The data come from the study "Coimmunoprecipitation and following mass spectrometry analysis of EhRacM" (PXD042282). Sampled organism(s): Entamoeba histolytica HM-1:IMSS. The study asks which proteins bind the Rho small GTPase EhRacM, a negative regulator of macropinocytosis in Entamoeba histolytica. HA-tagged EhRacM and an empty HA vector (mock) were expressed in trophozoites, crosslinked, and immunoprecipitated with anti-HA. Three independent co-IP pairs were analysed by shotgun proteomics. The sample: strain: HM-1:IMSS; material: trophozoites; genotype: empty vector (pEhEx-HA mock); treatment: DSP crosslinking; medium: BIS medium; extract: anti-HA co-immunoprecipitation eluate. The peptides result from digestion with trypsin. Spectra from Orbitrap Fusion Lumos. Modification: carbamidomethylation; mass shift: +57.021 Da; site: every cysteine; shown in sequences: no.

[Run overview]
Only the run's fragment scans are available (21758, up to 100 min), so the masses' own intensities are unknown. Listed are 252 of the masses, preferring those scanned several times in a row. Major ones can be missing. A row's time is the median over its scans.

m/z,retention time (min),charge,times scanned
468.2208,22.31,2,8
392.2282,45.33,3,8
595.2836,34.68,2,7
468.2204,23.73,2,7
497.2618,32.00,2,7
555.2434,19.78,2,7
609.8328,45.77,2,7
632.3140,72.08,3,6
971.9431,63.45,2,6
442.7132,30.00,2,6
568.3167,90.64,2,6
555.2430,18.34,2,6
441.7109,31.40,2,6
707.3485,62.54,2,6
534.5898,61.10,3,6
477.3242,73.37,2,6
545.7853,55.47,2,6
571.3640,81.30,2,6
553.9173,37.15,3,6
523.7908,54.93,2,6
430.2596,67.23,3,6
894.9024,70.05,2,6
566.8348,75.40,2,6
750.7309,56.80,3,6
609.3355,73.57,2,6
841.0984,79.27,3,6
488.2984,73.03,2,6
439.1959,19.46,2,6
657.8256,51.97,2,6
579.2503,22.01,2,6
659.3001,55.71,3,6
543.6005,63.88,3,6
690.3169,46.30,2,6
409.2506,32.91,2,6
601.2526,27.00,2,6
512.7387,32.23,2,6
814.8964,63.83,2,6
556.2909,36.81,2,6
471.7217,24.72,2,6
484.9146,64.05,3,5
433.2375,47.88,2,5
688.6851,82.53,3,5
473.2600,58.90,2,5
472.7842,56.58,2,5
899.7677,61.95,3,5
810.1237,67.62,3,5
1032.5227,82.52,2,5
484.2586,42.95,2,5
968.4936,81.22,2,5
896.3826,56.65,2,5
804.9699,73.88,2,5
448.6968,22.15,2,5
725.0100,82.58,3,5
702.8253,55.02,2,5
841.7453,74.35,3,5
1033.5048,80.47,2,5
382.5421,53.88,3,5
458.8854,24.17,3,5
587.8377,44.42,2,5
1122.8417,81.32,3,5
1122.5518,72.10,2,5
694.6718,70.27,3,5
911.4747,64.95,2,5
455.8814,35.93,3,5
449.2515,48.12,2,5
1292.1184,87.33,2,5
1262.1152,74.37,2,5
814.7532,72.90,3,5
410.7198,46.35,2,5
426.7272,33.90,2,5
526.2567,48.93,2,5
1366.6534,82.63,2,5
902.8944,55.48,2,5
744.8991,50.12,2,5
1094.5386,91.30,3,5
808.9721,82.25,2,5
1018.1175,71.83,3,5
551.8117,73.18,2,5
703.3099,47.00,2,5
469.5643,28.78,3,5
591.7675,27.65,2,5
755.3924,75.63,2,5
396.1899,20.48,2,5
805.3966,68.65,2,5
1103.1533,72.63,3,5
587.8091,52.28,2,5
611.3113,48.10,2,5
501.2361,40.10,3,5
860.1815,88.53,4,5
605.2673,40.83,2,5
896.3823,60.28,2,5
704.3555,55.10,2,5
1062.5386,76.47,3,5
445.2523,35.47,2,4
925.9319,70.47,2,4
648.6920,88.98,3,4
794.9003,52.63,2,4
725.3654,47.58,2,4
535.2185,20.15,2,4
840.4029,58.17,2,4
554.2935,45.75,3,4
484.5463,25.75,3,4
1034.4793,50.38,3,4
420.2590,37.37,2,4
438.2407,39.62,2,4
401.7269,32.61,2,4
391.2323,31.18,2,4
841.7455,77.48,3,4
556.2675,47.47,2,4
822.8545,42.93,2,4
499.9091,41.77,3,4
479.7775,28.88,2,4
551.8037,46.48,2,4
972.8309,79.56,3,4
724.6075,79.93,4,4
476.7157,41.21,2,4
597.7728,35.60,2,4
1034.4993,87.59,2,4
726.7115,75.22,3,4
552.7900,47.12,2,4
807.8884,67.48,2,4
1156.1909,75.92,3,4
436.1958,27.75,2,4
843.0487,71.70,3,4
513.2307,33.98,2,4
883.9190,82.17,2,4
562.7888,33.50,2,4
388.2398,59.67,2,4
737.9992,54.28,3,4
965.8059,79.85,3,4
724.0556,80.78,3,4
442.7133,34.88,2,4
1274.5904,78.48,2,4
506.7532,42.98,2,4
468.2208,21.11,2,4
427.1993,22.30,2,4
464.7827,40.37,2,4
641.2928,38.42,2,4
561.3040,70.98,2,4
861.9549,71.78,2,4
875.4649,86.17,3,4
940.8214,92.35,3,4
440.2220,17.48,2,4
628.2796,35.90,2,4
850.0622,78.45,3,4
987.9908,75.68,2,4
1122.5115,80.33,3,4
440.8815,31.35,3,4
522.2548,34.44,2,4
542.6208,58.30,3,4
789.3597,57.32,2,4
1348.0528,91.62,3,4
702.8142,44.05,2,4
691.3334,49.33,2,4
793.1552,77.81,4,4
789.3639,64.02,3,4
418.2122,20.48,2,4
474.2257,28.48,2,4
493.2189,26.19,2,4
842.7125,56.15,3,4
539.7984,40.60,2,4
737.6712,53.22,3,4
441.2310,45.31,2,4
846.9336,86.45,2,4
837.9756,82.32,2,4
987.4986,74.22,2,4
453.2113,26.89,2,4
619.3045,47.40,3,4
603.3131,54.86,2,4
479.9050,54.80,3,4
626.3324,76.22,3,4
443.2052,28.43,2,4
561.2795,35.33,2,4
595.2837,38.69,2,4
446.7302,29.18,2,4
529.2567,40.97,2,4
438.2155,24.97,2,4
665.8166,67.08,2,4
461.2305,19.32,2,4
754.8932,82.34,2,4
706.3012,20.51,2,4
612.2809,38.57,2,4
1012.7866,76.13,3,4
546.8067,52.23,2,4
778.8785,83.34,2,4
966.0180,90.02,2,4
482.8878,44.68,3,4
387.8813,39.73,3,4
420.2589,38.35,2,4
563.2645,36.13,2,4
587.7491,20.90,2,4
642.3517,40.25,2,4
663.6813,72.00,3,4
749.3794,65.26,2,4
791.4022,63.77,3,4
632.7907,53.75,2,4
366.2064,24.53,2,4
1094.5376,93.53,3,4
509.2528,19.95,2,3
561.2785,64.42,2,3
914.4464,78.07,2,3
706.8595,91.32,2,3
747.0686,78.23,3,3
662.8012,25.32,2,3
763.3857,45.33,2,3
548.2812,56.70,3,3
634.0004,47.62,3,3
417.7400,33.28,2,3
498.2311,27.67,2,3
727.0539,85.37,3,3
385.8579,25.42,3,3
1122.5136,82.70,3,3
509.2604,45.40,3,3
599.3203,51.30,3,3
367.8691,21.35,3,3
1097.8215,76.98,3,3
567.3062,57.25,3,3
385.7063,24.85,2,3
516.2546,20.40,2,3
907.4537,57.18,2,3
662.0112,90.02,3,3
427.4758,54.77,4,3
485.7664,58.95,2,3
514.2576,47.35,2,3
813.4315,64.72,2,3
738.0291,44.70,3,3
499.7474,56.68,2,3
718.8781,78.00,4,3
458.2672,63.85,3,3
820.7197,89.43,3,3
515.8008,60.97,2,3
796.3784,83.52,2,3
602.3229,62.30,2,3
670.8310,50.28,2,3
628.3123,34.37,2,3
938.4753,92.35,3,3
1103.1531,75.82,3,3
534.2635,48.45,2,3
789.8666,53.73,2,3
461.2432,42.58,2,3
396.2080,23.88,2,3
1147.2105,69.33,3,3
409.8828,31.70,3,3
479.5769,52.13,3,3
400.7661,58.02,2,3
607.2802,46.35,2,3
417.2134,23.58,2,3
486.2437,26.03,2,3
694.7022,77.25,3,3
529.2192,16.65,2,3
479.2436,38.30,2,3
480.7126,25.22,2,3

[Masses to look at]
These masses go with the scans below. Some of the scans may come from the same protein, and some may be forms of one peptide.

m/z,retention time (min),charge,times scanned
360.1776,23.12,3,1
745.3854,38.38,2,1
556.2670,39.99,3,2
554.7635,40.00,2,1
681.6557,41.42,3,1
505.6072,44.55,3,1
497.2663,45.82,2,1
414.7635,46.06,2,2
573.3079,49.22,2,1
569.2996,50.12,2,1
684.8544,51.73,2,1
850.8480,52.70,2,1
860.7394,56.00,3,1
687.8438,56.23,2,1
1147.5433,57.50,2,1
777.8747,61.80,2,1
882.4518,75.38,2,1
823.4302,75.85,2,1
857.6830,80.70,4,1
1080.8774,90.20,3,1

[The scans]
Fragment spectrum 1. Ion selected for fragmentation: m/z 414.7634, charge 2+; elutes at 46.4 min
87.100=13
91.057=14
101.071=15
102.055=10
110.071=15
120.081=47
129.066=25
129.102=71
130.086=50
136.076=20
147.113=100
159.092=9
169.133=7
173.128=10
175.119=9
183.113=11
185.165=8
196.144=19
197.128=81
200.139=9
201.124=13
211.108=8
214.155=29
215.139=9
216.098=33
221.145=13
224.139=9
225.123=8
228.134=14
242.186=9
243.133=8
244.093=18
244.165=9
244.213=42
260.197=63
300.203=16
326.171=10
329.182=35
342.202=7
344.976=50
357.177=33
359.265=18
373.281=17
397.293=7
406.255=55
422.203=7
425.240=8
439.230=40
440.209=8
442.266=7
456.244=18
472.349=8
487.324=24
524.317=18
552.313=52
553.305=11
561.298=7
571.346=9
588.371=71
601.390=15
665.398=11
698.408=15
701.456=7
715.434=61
Peptide call: INEIVLK
Confidence in the match: 0.85
Lower-ranked matches: LNEVLLK - 0.05
Identified fragments (best match): E immonium 102.055, y1-H2O 129.102, y1-NH3 130.086, y1 147.113, a2 200.139, b2-NH3 211.108, b2 228.134, y2-H2O 242.186, y2 260.197, a3 329.182, int. EIV 342.202, b3 357.177, y3 359.265, int. NEIV 456.244, y4 472.349, y5 601.390, y6-NH3 698.408, y6 715.434

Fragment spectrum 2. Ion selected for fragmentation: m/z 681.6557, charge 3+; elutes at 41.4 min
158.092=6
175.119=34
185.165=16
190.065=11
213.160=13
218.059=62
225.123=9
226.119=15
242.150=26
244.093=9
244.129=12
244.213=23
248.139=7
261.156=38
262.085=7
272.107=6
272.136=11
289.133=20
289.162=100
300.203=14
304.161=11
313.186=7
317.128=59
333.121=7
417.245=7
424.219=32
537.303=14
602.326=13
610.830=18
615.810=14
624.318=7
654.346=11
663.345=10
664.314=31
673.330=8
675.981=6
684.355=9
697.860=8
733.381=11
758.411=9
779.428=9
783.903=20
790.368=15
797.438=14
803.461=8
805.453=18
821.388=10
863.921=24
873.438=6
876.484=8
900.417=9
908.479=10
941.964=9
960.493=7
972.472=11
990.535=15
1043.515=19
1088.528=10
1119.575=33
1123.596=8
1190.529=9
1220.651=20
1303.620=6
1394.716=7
Peptide call: CGVCTASSPSKEEIIYNK
Confidence in the match: 0.99
Source protein: Uncharacterized protein (EHI_110000, C4M3L8)
Identified fragments: a2 190.065, b2 218.059, y2-NH3 244.129, y2 261.156, int. CT 262.085, a3 289.133, int. PSK 313.186, b3 317.128, int. CTA 333.121, y3 424.219, y4 537.303, y10^2+ 610.830, y11^2+ 654.346, precursor-NH3^3+ 675.981, int. PSKEEI 684.355, y12^2+ 697.860, y13^2+ 733.381, y6 779.428, y14^2+ 783.903, y15^2+ 863.921, y7 908.479, y17^2+ 941.964, y9 1123.596, y10 1220.651, y12 1394.716

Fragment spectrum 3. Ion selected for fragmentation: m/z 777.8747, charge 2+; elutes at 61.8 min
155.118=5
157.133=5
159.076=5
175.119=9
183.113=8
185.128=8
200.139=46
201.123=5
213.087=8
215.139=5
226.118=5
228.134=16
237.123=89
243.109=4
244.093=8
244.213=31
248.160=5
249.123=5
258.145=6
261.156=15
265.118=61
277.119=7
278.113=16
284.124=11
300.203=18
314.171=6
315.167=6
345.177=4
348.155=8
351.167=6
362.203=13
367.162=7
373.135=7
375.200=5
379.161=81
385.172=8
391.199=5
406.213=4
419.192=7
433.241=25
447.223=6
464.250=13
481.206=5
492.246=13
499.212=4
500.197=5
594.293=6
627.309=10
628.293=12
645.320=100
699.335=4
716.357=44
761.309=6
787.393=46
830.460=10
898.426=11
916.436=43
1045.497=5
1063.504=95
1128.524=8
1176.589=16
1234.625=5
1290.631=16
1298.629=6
Peptide call: TYNIFEAAPDATNK
Confidence in the match: 0.99
Source protein: Uncharacterized protein (EHI_110000, C4M3L8)
Identified fragments: int. NI-CO 200.139, int. PD 213.087, int. NI 228.134, a2 237.123, int. FE-CO 249.123, y2 261.156, b2 265.118, int. FE 277.119, int. YN 278.113, int. APD 284.124, y3-NH3 345.177, int. FEA 348.155, a3 351.167, y3 362.203, int. NIF 375.200, b3 379.161, int. PDAT 385.172, int. YNI 391.199, int. FEAA 419.192, y4 433.241, a4 464.250, b4 492.246, int. PDATN 499.212, y6-H2O 627.309, y6-NH3 628.293, y6 645.320, y7-NH3 699.335, y7 716.357, y8 787.393, y9-H2O 898.426, y9 916.436, y10-H2O 1045.497, y10 1063.504, y11 1176.589, y12 1290.631

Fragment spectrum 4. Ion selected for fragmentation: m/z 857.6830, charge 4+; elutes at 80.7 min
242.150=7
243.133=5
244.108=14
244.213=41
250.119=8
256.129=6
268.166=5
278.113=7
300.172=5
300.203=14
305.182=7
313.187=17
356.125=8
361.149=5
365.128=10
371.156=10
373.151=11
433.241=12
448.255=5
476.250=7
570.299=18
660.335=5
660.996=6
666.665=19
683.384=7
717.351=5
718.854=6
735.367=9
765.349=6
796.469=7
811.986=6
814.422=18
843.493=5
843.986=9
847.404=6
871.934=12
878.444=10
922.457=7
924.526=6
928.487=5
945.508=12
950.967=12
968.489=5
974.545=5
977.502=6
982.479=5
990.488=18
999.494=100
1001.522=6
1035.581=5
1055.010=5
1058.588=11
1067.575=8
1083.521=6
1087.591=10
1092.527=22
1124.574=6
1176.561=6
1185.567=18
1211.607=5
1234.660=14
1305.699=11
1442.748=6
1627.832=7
Peptide call: VVNYTTGPIIWGEPGTN[Deamidated]GQHAFYQLLHQGTK
Confidence in the match: 0.99
Source protein: Glucose-6-phosphate isomerase (EHI_047730, A0A8U0WP53)
Identified fragments: int. QL 242.150, int. WG 244.108, int. NY-CO 250.119, int. TGP 256.129, int. GPI 268.166, int. NY 278.113, int. IW 300.172, y3 305.182, b3 313.187, int. PGTN[Deamidated] 371.156, int. WGE 373.151, y4 433.241, a4 448.255, b4 476.250, y5 570.299, b6-H2O 660.335, y18^3+ 666.665, y6 683.384, b7-H2O 717.351, b7 735.367, y7 796.469, y14^2+ 814.422, y15^2+ 871.934, y16^2+ 922.457, y8 924.526, b9 945.508, y17^2+ 950.967, y18-H2O^2+ 990.488, y18^2+ 999.494, y19-H2O^2+ 1055.010, b10 1058.588, y20-H2O^2+ 1083.521, y9 1087.591, y20^2+ 1092.527, y21-H2O^2+ 1176.561, y21^2+ 1185.567, y10 1234.660, y11 1305.699, y12 1442.748, y14 1627.832

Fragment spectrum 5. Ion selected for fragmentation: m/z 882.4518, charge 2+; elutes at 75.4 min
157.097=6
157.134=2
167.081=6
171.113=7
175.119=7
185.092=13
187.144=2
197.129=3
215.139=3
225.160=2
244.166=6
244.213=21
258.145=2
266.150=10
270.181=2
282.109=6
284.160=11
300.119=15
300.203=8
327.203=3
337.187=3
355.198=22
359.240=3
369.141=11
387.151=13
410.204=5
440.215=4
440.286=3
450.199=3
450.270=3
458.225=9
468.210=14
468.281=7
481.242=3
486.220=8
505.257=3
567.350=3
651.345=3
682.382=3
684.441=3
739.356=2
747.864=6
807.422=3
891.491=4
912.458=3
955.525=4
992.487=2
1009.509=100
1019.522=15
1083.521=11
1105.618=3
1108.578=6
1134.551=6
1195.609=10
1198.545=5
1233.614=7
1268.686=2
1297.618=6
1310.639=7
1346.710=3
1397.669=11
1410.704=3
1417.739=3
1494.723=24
Peptide call: IGVPSDSVPNFYEALR
Confidence in the match: 0.99
Source protein: Sec6 protein, putative (EHI_081420, C4M5A1)
Identified fragments: b2 171.113, y1 175.119, int. VPS-H2O 266.150, b3 270.181, int. PSD-H2O 282.109, int. VPS 284.160, int. PSD 300.119, y3 359.240, int. PSDS 387.151, int. PSDSV 486.220, y8^2+ 505.257, y5 651.345, y13-NH3^2+ 739.356, y13^2+ 747.864, y7 912.458, y8-NH3 992.487, y8 1009.509, y9 1108.578, y10 1195.609, y11 1310.639, y12 1397.669, y13 1494.723

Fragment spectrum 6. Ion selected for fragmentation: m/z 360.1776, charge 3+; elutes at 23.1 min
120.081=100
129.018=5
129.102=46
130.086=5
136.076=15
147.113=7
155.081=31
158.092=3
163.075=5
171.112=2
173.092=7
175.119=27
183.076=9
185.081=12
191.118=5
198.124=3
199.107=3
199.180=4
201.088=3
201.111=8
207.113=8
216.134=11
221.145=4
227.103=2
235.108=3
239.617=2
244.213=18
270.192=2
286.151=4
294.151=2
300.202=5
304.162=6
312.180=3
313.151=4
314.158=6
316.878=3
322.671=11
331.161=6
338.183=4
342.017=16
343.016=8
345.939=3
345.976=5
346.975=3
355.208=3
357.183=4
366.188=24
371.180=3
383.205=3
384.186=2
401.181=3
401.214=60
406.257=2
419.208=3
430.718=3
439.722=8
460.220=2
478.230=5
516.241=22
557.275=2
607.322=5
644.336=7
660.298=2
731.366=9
Peptide call: EAFSKDPER
Confidence in the match: 0.99
Source protein: Glucose-6-phosphate isomerase (EHI_047730, A0A8U0WP53)
Identified fragments: F immonium 120.081, y1-NH3 158.092, a2 173.092, y1 175.119, b2-H2O 183.076, int. SK-H2O 198.124, int. PE-CO 199.107, b2 201.088, y3^2+ 201.111, int. FS-CO 207.113, int. SK 216.134, int. PE 227.103, int. FS 235.108, y2-H2O 286.151, y2 304.162, int. SKD-H2O 313.151, y5-NH3^2+ 314.158, y5^2+ 322.671, int. SKD 331.161, y6-H2O^2+ 357.183, y6^2+ 366.188, y3-H2O 383.205, y3-NH3 384.186, y3 401.214, y7-H2O^2+ 430.718, y7^2+ 439.722, int. FSKD 478.230, y4 516.241, y5 644.336, b6-H2O 660.298, y6 731.366

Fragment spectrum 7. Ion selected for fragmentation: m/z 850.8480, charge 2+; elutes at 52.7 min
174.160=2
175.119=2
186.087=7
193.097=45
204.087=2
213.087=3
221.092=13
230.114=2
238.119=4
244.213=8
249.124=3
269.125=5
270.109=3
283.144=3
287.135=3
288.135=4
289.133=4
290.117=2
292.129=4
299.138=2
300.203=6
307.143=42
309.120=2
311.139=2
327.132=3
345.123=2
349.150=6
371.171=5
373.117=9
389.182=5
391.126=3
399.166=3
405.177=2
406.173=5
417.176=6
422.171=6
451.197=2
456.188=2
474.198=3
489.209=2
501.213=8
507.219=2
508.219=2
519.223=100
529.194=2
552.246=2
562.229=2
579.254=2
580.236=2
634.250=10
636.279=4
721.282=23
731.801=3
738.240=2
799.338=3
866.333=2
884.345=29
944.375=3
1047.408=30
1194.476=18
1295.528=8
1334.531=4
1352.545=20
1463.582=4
Peptide call: GYQGTFYYSDPDCK
Confidence in the match: 0.99
Source protein: Uncharacterized protein (EHI_110000, C4M3L8)
Identified fragments: int. QG 186.087, a2 193.097, int. DP 213.087, b2 221.092, int. TF 249.124, int. QGT-H2O 269.125, int. FY-CO 283.144, int. QGT 287.135, y2-H2O 289.133, y2-NH3 290.117, int. YQ 292.129, int. YY-CO 299.138, y2 307.143, int. FY 311.139, int. YY 327.132, b3 349.150, int. PDC 373.117, b4 406.173, y3 422.171, int. FYY 474.198, b5-H2O 489.209, y4-H2O 501.213, b5 507.219, y4 519.223, int. YYSD 529.194, y5 634.250, b6-H2O 636.279, y6 721.282, y12-H2O^2+ 731.801, b7-H2O 799.338, y7-H2O 866.333, y7 884.345, y8 1047.408, y9 1194.476, y10 1295.528, y11-H2O 1334.531, y11 1352.545, y12-NH3 1463.582

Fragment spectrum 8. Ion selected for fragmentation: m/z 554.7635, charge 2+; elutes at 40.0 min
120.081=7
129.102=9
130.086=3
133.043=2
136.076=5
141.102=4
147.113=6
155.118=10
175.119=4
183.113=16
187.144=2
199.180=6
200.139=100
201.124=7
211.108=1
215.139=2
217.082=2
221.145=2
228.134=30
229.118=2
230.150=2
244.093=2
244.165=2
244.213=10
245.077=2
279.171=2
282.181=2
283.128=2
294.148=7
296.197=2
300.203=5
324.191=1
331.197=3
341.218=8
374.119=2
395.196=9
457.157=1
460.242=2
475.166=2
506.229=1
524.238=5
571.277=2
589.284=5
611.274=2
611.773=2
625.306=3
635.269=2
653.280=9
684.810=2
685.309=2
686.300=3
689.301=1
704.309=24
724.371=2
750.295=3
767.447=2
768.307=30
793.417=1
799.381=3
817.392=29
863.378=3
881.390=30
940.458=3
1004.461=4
Peptide call: NLIDEETM[Oxidation]K
Confidence in the match: 0.99
Source protein: Glucose-6-phosphate isomerase (EHI_047730, A0A8U0WP53)
Identified fragments: y1-H2O 129.102, y1-NH3 130.086, y1 147.113, a2 200.139, int. ID-CO 201.124, b2-NH3 211.108, int. DE-CO 217.082, b2 228.134, int. ID 229.118, y2-CH4SO 230.150, int. DE 245.077, y2 294.148, b3-NH3 324.191, y3-CH4SO 331.197, b3 341.218, int. DEE 374.119, y3 395.196, y4-CH4SO 460.242, int. DEET 475.166, y4-H2O 506.229, y4 524.238, y5-CH4SO 589.284, y5-H2O 635.269, y5 653.280, y6-CH4SO 704.309, y6-H2O 750.295, y6 768.307, y7-CH4SO 817.392, y7-H2O 863.378, y7 881.390

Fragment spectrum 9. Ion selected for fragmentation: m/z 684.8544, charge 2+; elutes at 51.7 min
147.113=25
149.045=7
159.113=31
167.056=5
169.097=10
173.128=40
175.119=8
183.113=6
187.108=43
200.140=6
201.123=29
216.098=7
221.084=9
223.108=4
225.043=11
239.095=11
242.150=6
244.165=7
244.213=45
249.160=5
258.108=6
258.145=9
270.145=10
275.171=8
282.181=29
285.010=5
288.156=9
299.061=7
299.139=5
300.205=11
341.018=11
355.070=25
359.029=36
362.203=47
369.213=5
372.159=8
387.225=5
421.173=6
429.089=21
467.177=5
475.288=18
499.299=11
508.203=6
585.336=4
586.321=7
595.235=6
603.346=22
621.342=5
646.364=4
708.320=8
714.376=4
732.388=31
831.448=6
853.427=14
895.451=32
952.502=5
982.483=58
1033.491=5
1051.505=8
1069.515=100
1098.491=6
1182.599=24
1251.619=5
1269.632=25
Peptide call: VSLSSYEQISQK
Confidence in the match: 0.99
Source protein: Uncharacterized protein (EHI_110000, C4M3L8)
Identified fragments: y1 147.113, a2 159.113, b2-H2O 169.097, int. SL-CO 173.128, int. SL-H2O 183.113, b2 187.108, int. SL 201.123, int. SQ 216.098, int. QI 242.150, int. EQ 258.108, y2-NH3 258.145, int. SLS-H2O 270.145, y2 275.171, b3-H2O 282.181, int. SLS 288.156, y3 362.203, b4-H2O 369.213, b4 387.225, int. YEQ 421.173, int. SSYE 467.177, y4 475.288, int. SYEQ 508.203, y5-H2O 585.336, y5-NH3 586.321, y5 603.346, y6-H2O 714.376, y6 732.388, y7 895.451, y8 982.483, y9-H2O 1051.505, y9 1069.515, y10 1182.599, y11-H2O 1251.619, y11 1269.632

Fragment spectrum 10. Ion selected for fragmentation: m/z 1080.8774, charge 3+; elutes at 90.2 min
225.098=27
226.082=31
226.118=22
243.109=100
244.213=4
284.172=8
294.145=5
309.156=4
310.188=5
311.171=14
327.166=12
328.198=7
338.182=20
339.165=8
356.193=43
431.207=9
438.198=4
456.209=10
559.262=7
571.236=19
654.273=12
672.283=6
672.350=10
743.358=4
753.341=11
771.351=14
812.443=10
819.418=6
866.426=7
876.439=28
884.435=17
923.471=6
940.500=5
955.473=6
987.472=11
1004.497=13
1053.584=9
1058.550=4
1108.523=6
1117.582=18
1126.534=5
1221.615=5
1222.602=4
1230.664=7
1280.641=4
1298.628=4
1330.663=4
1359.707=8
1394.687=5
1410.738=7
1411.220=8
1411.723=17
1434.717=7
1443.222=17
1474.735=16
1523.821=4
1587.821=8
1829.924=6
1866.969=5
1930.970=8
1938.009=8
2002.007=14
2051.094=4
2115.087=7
Peptide call: QNIPQTEDTVIATNQLDELLQGFLQM[Oxidation]HK
Confidence in the match: 0.99
Source protein: SPRY domain-containing protein (EHI_119370, C4M4Y5)
Identified fragments: b2-H2O 225.098, b2-NH3 226.082, int. PQ 226.118, b2 243.109, y2 284.172, int. PQT-H2O 309.156, int. PQT 327.166, a3 328.198, b3-H2O 338.182, b3-NH3 339.165, b3 356.193, y3 431.207, int. PQTE 456.209, y4 559.262, int. PQTED 571.236, int. PQTEDT 672.283, y5 672.350, y7-CH4SO 812.443, y6 819.418, y7 876.439, y8-CH4SO 940.500, y8-NH3 987.472, y8 1004.497, y9-CH4SO 1053.584, b10-H2O 1108.523, y9 1117.582, b10 1126.534, b11-H2O 1221.615, b11-NH3 1222.602, y10 1230.664, y23^2+ 1330.663, y11 1359.707, y24^2+ 1394.687, y12-CH4SO 1410.738, y25-CH4SO^2+ 1411.220, y25-CH4SO^2+ M+1 1411.723, y25-NH3^2+ 1434.717, y25^2+ 1443.222, y12 1474.735, y13-CH4SO 1523.821, y13 1587.821, y15 1829.924, y16-CH4SO 1866.969, y16 1930.970, y17-CH4SO 1938.009, y17 2002.007, y18-CH4SO 2051.094, y18 2115.087

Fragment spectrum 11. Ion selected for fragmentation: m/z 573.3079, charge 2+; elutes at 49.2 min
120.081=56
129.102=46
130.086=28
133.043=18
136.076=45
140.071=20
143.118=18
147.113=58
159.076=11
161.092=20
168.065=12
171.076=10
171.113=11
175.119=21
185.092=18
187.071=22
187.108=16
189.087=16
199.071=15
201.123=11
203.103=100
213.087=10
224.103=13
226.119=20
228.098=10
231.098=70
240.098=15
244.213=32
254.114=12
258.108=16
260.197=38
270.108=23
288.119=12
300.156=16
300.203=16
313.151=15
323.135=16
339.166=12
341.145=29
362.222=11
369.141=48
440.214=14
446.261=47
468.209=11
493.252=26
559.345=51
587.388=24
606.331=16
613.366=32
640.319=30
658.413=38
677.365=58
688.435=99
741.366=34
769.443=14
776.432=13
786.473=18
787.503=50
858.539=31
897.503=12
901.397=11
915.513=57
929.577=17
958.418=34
Peptide call: TEEQVIGELK
Confidence in the match: 0.99
Source protein: Glucose-6-phosphate isomerase (EHI_047730, A0A8U0WP53)
Identified fragments: y1-H2O 129.102, y1-NH3 130.086, y1 147.113, a2 203.103, b2-H2O 213.087, b2 231.098, y2 260.197, int. IGE 300.156, y4 446.261, y5 559.345, y6 658.413, y7-NH3 769.443, y7 786.473, y8-H2O 897.503, y8 915.513
Probable second peptide in the scan: TSGCTFGFGGR (2+, m/z 573.75): y1 175.119, b2 189.087, y5 493.252, y6 640.319, y7 741.366, y8 901.397, y9 958.418

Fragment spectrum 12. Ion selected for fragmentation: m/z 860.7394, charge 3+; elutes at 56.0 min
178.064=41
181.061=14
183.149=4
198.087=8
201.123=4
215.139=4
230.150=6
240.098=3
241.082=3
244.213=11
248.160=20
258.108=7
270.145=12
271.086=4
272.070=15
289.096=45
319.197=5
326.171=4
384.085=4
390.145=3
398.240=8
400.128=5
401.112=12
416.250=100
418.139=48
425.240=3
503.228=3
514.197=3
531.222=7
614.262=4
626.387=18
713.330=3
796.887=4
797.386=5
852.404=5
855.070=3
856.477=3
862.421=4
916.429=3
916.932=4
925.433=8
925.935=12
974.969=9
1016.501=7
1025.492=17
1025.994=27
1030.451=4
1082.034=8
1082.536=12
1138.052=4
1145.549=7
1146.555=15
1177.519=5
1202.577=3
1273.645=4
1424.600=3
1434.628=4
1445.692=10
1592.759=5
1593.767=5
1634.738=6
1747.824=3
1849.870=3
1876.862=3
Peptide call: CQEITVEQFGDKECTEPIPATK
Confidence in the match: 0.99
Source protein: Uncharacterized protein (EHI_110000, C4M3L8)
Identified fragments: int. TV 201.123, int. IT 215.139, y2-H2O 230.150, int. QE-H2O 240.098, y2 248.160, int. QE 258.108, int. PAT 270.145, b2-H2O 271.086, b2-NH3 272.070, b2 289.096, y3 319.197, a3 390.145, y4-H2O 398.240, b3-H2O 400.128, b3-NH3 401.112, y4 416.250, b3 418.139, a4 503.228, b4-NH3 514.197, b4 531.222, b5-H2O 614.262, y6 626.387, b6-H2O 713.330, y14^2+ 796.887, y14^2+ M+1 797.386, y15-NH3^2+ 852.404, y8 856.477, y16-H2O^2+ 916.429, y16-H2O^2+ M+1 916.932, y16^2+ 925.433, y16^2+ M+1 925.935, y17^2+ 974.969, y9 1016.501, y18^2+ 1025.492, y18^2+ M+1 1025.994, y19^2+ 1082.034, y19^2+ M+1 1082.536, y20-NH3^2+ 1138.052, y10 1145.549, y20^2+ 1146.555, y11 1273.645, y13 1445.692, y14 1592.759, y14 M+1 1593.767, y16 1849.870

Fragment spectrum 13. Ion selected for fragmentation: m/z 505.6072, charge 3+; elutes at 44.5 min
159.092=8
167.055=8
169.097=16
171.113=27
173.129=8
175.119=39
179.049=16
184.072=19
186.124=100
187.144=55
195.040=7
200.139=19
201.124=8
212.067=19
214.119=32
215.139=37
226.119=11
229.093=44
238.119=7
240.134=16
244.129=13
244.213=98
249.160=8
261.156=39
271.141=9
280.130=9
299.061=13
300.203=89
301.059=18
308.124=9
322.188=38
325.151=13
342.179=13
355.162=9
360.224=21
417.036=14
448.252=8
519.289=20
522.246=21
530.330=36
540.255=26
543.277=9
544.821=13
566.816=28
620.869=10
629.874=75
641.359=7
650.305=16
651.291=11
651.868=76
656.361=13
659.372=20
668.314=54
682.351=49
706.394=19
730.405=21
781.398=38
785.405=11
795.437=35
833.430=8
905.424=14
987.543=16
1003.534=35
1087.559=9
Peptide call: AVEKDLEAEGLVNK
Confidence in the match: 0.90
Source protein: Glucose-6-phosphate isomerase (EHI_047730, A0A8U0WP53)
Identified fragments: b2 171.113, y2-NH3 244.129, y2 261.156, y3 360.224, y5 530.330, b5 543.277, y6-H2O 641.359, b6 656.361, y6 659.372, y7 730.405, b7 785.405, y10 1087.559

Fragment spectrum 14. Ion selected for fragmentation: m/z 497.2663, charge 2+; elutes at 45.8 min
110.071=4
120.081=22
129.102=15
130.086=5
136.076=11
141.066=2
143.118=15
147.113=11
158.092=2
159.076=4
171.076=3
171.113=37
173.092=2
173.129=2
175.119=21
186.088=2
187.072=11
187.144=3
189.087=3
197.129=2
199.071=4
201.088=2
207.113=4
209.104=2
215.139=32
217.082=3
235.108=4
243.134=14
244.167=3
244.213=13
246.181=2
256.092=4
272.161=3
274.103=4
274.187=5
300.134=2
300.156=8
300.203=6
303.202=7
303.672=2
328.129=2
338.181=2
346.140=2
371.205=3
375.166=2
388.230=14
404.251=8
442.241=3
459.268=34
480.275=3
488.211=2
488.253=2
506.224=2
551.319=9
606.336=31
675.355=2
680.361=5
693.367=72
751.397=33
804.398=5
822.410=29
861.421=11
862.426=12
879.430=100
Peptide call: IEAEFTGVK
Confidence in the match: 0.99
Source protein: Glucose-6-phosphate isomerase (EHI_047730, A0A8U0WP53)
Identified fragments: F immonium 120.081, y1-H2O 129.102, y1-NH3 130.086, y1 147.113, a2 215.139, b2 243.134, y2 246.181, y3 303.202, y4 404.251, y5 551.319, y6 680.361, y7 751.397, y8-H2O 862.426
Probable second peptide in the scan: LGESFANVR (2+, m/z 496.76): b2 171.113, y1 175.119, y2 274.187, b3 300.156, y3 388.230, y4 459.268, y5 606.336, y6 693.367, y7 822.410, y8 879.430

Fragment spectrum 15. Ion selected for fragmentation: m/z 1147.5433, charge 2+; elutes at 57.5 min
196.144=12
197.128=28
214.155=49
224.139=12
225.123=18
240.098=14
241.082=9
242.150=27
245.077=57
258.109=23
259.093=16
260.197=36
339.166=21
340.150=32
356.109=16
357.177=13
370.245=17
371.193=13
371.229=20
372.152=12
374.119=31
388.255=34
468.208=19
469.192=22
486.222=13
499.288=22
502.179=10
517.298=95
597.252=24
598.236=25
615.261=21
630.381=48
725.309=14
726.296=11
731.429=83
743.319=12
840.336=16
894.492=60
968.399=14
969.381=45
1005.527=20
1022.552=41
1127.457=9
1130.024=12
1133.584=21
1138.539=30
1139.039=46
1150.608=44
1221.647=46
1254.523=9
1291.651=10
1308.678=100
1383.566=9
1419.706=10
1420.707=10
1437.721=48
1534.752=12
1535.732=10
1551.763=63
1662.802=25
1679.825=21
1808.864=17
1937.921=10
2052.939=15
Peptide call: QLDEEQNESAQQYTIEQLK
Confidence in the match: 0.99
Source protein: Uncharacterized protein (EHI_110000, C4M3L8)
Identified fragments: a2 214.155, b2-H2O 224.139, b2-NH3 225.123, int. EQ-H2O 240.098, int. EE-H2O 241.082, b2 242.150, int. DE 245.077, int. EQ 258.109, int. EE 259.093, y2 260.197, b3-H2O 339.166, b3-NH3 340.150, int. DEE-H2O 356.109, b3 357.177, y3-H2O 370.245, int. IEQ 371.193, y3-NH3 371.229, int. EQN 372.152, int. DEE 374.119, y3 388.255, b4-H2O 468.208, b4-NH3 469.192, b4 486.222, y4-H2O 499.288, int. DEEQ 502.179, y4 517.298, b5-H2O 597.252, b5-NH3 598.236, b5 615.261, y5 630.381, b6-H2O 725.309, b6-NH3 726.296, y6 731.429, b6 743.319, b7-NH3 840.336, y7 894.492, b8-H2O 968.399, b8-NH3 969.381, y8-NH3 1005.527, y8 1022.552, b10-NH3 1127.457, y9-NH3 1133.584, precursor-H2O^2+ 1138.539, precursor-NH3^2+ 1139.039, y9 1150.608, y10 1221.647, b11-H2O 1254.523, y11-NH3 1291.651, y11 1308.678, b12-NH3 1383.566, y12-H2O 1419.706, y12-NH3 1420.707, y12 1437.721, y13 1551.763, y14-NH3 1662.802, y14 1679.825, y15 1808.864, y16 1937.921, y17 2052.939

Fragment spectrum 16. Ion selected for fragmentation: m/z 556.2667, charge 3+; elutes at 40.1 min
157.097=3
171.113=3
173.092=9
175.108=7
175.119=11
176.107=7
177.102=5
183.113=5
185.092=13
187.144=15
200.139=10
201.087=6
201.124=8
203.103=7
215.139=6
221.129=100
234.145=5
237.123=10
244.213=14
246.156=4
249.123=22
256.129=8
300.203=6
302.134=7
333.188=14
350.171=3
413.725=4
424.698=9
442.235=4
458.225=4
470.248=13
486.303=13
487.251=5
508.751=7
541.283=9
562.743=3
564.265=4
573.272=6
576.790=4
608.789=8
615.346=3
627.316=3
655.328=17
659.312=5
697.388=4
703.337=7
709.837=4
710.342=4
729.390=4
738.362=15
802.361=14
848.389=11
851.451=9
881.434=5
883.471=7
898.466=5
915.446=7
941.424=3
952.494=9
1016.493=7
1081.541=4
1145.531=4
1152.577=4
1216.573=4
Peptide call: TFTTAETLM[Oxidation]NAHSAR
Confidence in the match: 0.99
Source protein: Glucose-6-phosphate isomerase (EHI_047730, A0A8U0WP53)
Identified fragments: int. TA 173.092, int. TT-CO 175.108, y1 175.119, int. TT-H2O 185.092, int. TL-CO 187.144, int. AE 201.087, int. TT 203.103, int. TL 215.139, a2 221.129, y2 246.156, b2 249.123, int. TAE 302.134, y3 333.188, b3 350.171, y8^2+ 458.225, y4 470.248, y9^2+ 508.751, y5 541.283, y10-H2O^2+ 564.265, y10^2+ 573.272, y11-CH4SO^2+ 576.790, y11^2+ 608.789, y12-CH4SO^2+ 627.316, y6 655.328, y12^2+ 659.312, y13^2+ 709.837, y13^2+ M+1 710.342, y7-CH4SO 738.362, y7 802.361, y8-CH4SO 851.451, y8 915.446, y9-CH4SO 952.494, y9 1016.493, y10-CH4SO 1081.541, y10 1145.531, y11-CH4SO 1152.577, y11 1216.573

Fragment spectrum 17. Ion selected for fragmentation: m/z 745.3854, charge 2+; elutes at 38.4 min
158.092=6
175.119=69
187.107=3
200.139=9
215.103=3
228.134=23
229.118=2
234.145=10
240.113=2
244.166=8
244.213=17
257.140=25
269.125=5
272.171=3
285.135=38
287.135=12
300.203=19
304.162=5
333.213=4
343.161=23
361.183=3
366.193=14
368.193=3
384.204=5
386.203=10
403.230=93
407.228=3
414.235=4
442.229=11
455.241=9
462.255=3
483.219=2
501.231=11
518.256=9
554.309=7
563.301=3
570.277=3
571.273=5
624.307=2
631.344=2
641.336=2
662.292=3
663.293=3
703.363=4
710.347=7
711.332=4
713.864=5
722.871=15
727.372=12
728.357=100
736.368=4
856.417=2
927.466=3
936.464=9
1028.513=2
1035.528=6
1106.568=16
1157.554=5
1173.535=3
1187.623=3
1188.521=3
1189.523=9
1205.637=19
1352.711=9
Peptide call: HFVAVSTNATEVSK
Confidence in the match: 0.99
Source protein: Glucose-6-phosphate isomerase (EHI_047730, A0A8U0WP53)
Identified fragments: y2 234.145, a2 257.140, int. TNA-H2O 269.125, b2 285.135, int. TNA 287.135, y3 333.213, b3-H2O 366.193, b3 384.204, b4 455.241, y4 462.255, b5 554.309, y5 563.301, b11-H2O^2+ 570.277, b6 641.336, b8 856.417, b9 927.466, y9 936.464, b10 1028.513, y10 1035.528, y11 1106.568, b11 1157.554, y12-H2O 1187.623, y12 1205.637, y13 1352.711

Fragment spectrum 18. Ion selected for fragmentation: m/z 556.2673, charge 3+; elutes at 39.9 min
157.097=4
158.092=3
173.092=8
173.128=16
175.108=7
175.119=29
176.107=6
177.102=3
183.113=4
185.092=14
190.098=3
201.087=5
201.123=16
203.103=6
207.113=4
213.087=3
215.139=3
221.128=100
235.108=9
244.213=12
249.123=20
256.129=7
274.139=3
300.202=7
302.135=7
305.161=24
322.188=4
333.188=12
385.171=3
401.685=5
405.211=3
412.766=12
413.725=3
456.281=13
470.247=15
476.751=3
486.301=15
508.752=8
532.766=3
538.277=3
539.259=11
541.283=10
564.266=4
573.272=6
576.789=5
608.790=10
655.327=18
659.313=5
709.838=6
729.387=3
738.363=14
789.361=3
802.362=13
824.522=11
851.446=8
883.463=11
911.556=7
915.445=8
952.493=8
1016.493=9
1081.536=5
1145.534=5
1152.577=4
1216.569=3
The same precursor as scan 16 and at about the same time. Recurring here: that scan's y9, y9^2+, y10, y10^2+, y11, y11^2+, y12^2+ and y13^2+.
Peptide call: TFTTAETLM[Oxidation]NAHSAR
Confidence in the match: 0.99
Source protein: Glucose-6-phosphate isomerase (EHI_047730, A0A8U0WP53)
Identified fragments: y1-NH3 158.092, int. TA 173.092, int. TT-CO 175.108, y1 175.119, int. TT-H2O 185.092, int. AE 201.087, int. TT 203.103, int. TL 215.139, a2 221.128, b2 249.123, int. TTA-H2O 256.129, int. TTA 274.139, int. TAE 302.135, y3 333.188, y7^2+ 401.685, y4 470.247, y9-CH4SO^2+ 476.751, y9^2+ 508.752, y5 541.283, y10-H2O^2+ 564.266, y10^2+ 573.272, y11-CH4SO^2+ 576.789, y11^2+ 608.790, y6 655.327, y12^2+ 659.313, y13^2+ 709.838, y7-CH4SO 738.363, y7 802.362, y8-CH4SO 851.446, y8 915.445, y9-CH4SO 952.493, y9 1016.493, y10-CH4SO 1081.536, y10 1145.534, y11-CH4SO 1152.577, y11 1216.569

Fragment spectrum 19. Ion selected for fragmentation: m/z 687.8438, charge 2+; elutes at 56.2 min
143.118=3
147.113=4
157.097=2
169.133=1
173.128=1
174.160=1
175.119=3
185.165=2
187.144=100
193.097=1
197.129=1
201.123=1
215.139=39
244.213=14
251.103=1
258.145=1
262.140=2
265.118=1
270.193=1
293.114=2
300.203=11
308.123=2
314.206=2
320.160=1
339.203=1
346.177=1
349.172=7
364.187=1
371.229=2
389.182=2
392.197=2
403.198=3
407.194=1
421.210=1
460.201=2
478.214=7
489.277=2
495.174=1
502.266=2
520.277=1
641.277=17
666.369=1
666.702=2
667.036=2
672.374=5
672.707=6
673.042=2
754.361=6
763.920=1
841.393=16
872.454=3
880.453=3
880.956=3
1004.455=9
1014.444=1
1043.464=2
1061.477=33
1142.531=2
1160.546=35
Peptide call: TIVGYSIYESDK
Confidence in the match: 0.99
Source protein: Uncharacterized protein (EHI_110000, C4M3L8)
Identified fragments: y1 147.113, int. VG 157.097, int. SI-CO 173.128, a2 187.144, b2-H2O 197.129, int. SI 201.123, b2 215.139, int. YS 251.103, y2 262.140, int. YE-CO 265.118, int. YE 293.114, int. GYS 308.123, b3 314.206, int. VGY 320.160, int. YSI-H2O 346.177, y3 349.172, int. YSI 364.187, b4 371.229, int. VGYS 407.194, int. GYSI 421.210, y4-H2O 460.201, y4 478.214, int. YESD 495.174, y5 641.277, y6 754.361, y7 841.393, y8 1004.455, y9-H2O 1043.464, y9 1061.477, y10-H2O 1142.531, y10 1160.546

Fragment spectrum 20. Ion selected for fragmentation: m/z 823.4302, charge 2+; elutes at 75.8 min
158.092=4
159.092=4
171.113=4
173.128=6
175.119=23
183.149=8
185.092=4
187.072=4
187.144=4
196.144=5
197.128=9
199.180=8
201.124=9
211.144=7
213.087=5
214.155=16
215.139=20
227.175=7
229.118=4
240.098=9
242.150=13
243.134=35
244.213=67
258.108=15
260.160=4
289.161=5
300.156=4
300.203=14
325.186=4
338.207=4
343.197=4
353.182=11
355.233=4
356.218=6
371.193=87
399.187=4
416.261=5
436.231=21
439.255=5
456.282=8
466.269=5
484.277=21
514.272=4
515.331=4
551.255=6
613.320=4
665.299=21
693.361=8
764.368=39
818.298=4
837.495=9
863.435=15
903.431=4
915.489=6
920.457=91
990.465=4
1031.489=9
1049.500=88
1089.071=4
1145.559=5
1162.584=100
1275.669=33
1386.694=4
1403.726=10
Peptide call: IEQILEGVVNDFNR
Confidence in the match: 0.99
Source protein: SPRY domain-containing protein (EHI_119370, C4M4Y5)
Identified fragments: y1-NH3 158.092, y1 175.119, int. EG 187.072, int. IL-CO 199.180, int. QI-CO 214.155, a2 215.139, int. IL 227.175, int. EQ-H2O 240.098, int. QI 242.150, b2 243.134, int. EQ 258.108, y2 289.161, int. LEG 300.156, int. ILE-H2O 338.207, a3 343.197, b3-H2O 353.182, int. QIL 355.233, int. ILE 356.218, b3 371.193, y3 436.231, a4 456.282, b4-H2O 466.269, b4 484.277, y4 551.255, y5 665.299, y12-H2O^2+ 693.361, y6 764.368, y7 863.435, y8-NH3 903.431, y8 920.457, y9-H2O 1031.489, y9 1049.500, y10-NH3 1145.559, y10 1162.584, y11 1275.669, y12-NH3 1386.694, y12 1403.726

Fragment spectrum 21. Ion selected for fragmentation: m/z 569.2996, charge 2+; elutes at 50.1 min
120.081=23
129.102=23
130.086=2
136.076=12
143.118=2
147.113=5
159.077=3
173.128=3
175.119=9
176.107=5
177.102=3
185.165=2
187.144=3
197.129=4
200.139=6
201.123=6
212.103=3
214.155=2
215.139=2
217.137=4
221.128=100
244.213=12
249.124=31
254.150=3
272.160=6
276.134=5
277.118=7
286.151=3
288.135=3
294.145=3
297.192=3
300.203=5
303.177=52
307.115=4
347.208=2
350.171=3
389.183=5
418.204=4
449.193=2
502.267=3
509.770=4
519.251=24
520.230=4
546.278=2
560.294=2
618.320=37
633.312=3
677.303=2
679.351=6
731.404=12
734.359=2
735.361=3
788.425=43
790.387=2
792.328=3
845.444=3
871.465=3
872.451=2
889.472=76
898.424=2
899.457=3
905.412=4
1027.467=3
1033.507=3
Peptide call: TFTGLVTDQR
Confidence in the match: 0.99
Source protein: Uncharacterized protein (EHI_110000, C4M3L8)
Identified fragments: F immonium 120.081, int. TG 159.077, int. VT-CO 173.128, y1 175.119, int. VT 201.123, a2 221.128, b2 249.124, int. TGL-H2O 254.150, int. TGL 272.160, y2-NH3 286.151, y2 303.177, b3 350.171, b4-H2O 389.183, y3 418.204, b5-H2O 502.267, y9-H2O^2+ 509.770, y4 519.251, precursor-H2O^2+ 560.294, y5 618.320, y6 731.404, y7 788.425, y8-H2O 871.465, y8-NH3 872.451, y8 889.472
Probable second peptide in the scan: QIANHLEYTLACNR (3+, m/z 568.28): y3 449.193, y4 520.230, y5 633.312, y6 734.359

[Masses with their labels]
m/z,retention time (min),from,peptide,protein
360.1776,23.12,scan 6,EAFSKDPER,Glucose-6-phosphate isomerase (A0A8U0WP53)
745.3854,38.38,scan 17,HFVAVSTNATEVSK,Glucose-6-phosphate isomerase (A0A8U0WP53)
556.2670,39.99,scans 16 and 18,TFTTAETLM[Oxidation]NAHSAR,Glucose-6-phosphate isomerase (A0A8U0WP53)
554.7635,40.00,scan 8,NLIDEETM[Oxidation]K,Glucose-6-phosphate isomerase (A0A8U0WP53)
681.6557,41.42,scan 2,CGVCTASSPSKEEIIYNK,Uncharacterized protein (C4M3L8)
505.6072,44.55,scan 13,AVEKDLEAEGLVNK,Glucose-6-phosphate isomerase (A0A8U0WP53)
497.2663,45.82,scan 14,IEAEFTGVK,Glucose-6-phosphate isomerase (A0A8U0WP53)
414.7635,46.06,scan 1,INEIVLK,-
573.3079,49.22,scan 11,TEEQVIGELK,Glucose-6-phosphate isomerase (A0A8U0WP53)
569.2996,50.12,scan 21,TFTGLVTDQR,Uncharacterized protein (C4M3L8)
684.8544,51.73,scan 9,VSLSSYEQISQK,Uncharacterized protein (C4M3L8)
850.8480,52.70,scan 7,GYQGTFYYSDPDCK,Uncharacterized protein (C4M3L8)
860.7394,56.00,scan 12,CQEITVEQFGDKECTEPIPATK,Uncharacterized protein (C4M3L8)
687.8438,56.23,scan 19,TIVGYSIYESDK,Uncharacterized protein (C4M3L8)
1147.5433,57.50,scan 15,QLDEEQNESAQQYTIEQLK,Uncharacterized protein (C4M3L8)
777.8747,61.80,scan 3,TYNIFEAAPDATNK,Uncharacterized protein (C4M3L8)
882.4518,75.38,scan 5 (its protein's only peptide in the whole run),IGVPSDSVPNFYEALR,"Sec6 protein, putative (C4M5A1) (rests on one peptide)"
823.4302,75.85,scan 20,IEQILEGVVNDFNR,SPRY domain-containing protein (C4M4Y5)
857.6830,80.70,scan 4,VVNYTTGPIIWGEPGTN[Deamidated]GQHAFYQLLHQGTK,Glucose-6-phosphate isomerase (A0A8U0WP53)
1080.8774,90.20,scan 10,QNIPQTEDTVIATNQLDELLQGFLQM[Oxidation]HK,SPRY domain-containing protein (C4M4Y5)

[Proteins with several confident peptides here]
- Scans 2, 3, 7, 9, 12, 15, 19 and 21: 8 peptides of Uncharacterized protein (EHI_110000, C4M3L8). These scans cover residues 29-40, 44-55, 78-132, 160-183 and 185-202 of its 209 residues.
- Scans 4, 6, 8, 11, 13, 14, 16, 17 and 18: 8 peptides of Glucose-6-phosphate isomerase (EHI_047730, A0A8U0WP53). These scans cover residues 25-33, 51-59, 74-82, 205-219, 235-248, 363-393, 432-441 and 515-528 of its 546 residues.
- Scans 10 and 20: 2 peptides of SPRY domain-containing protein (EHI_119370, C4M4Y5). These scans cover residues 62-89 and 95-108 of its 538 residues.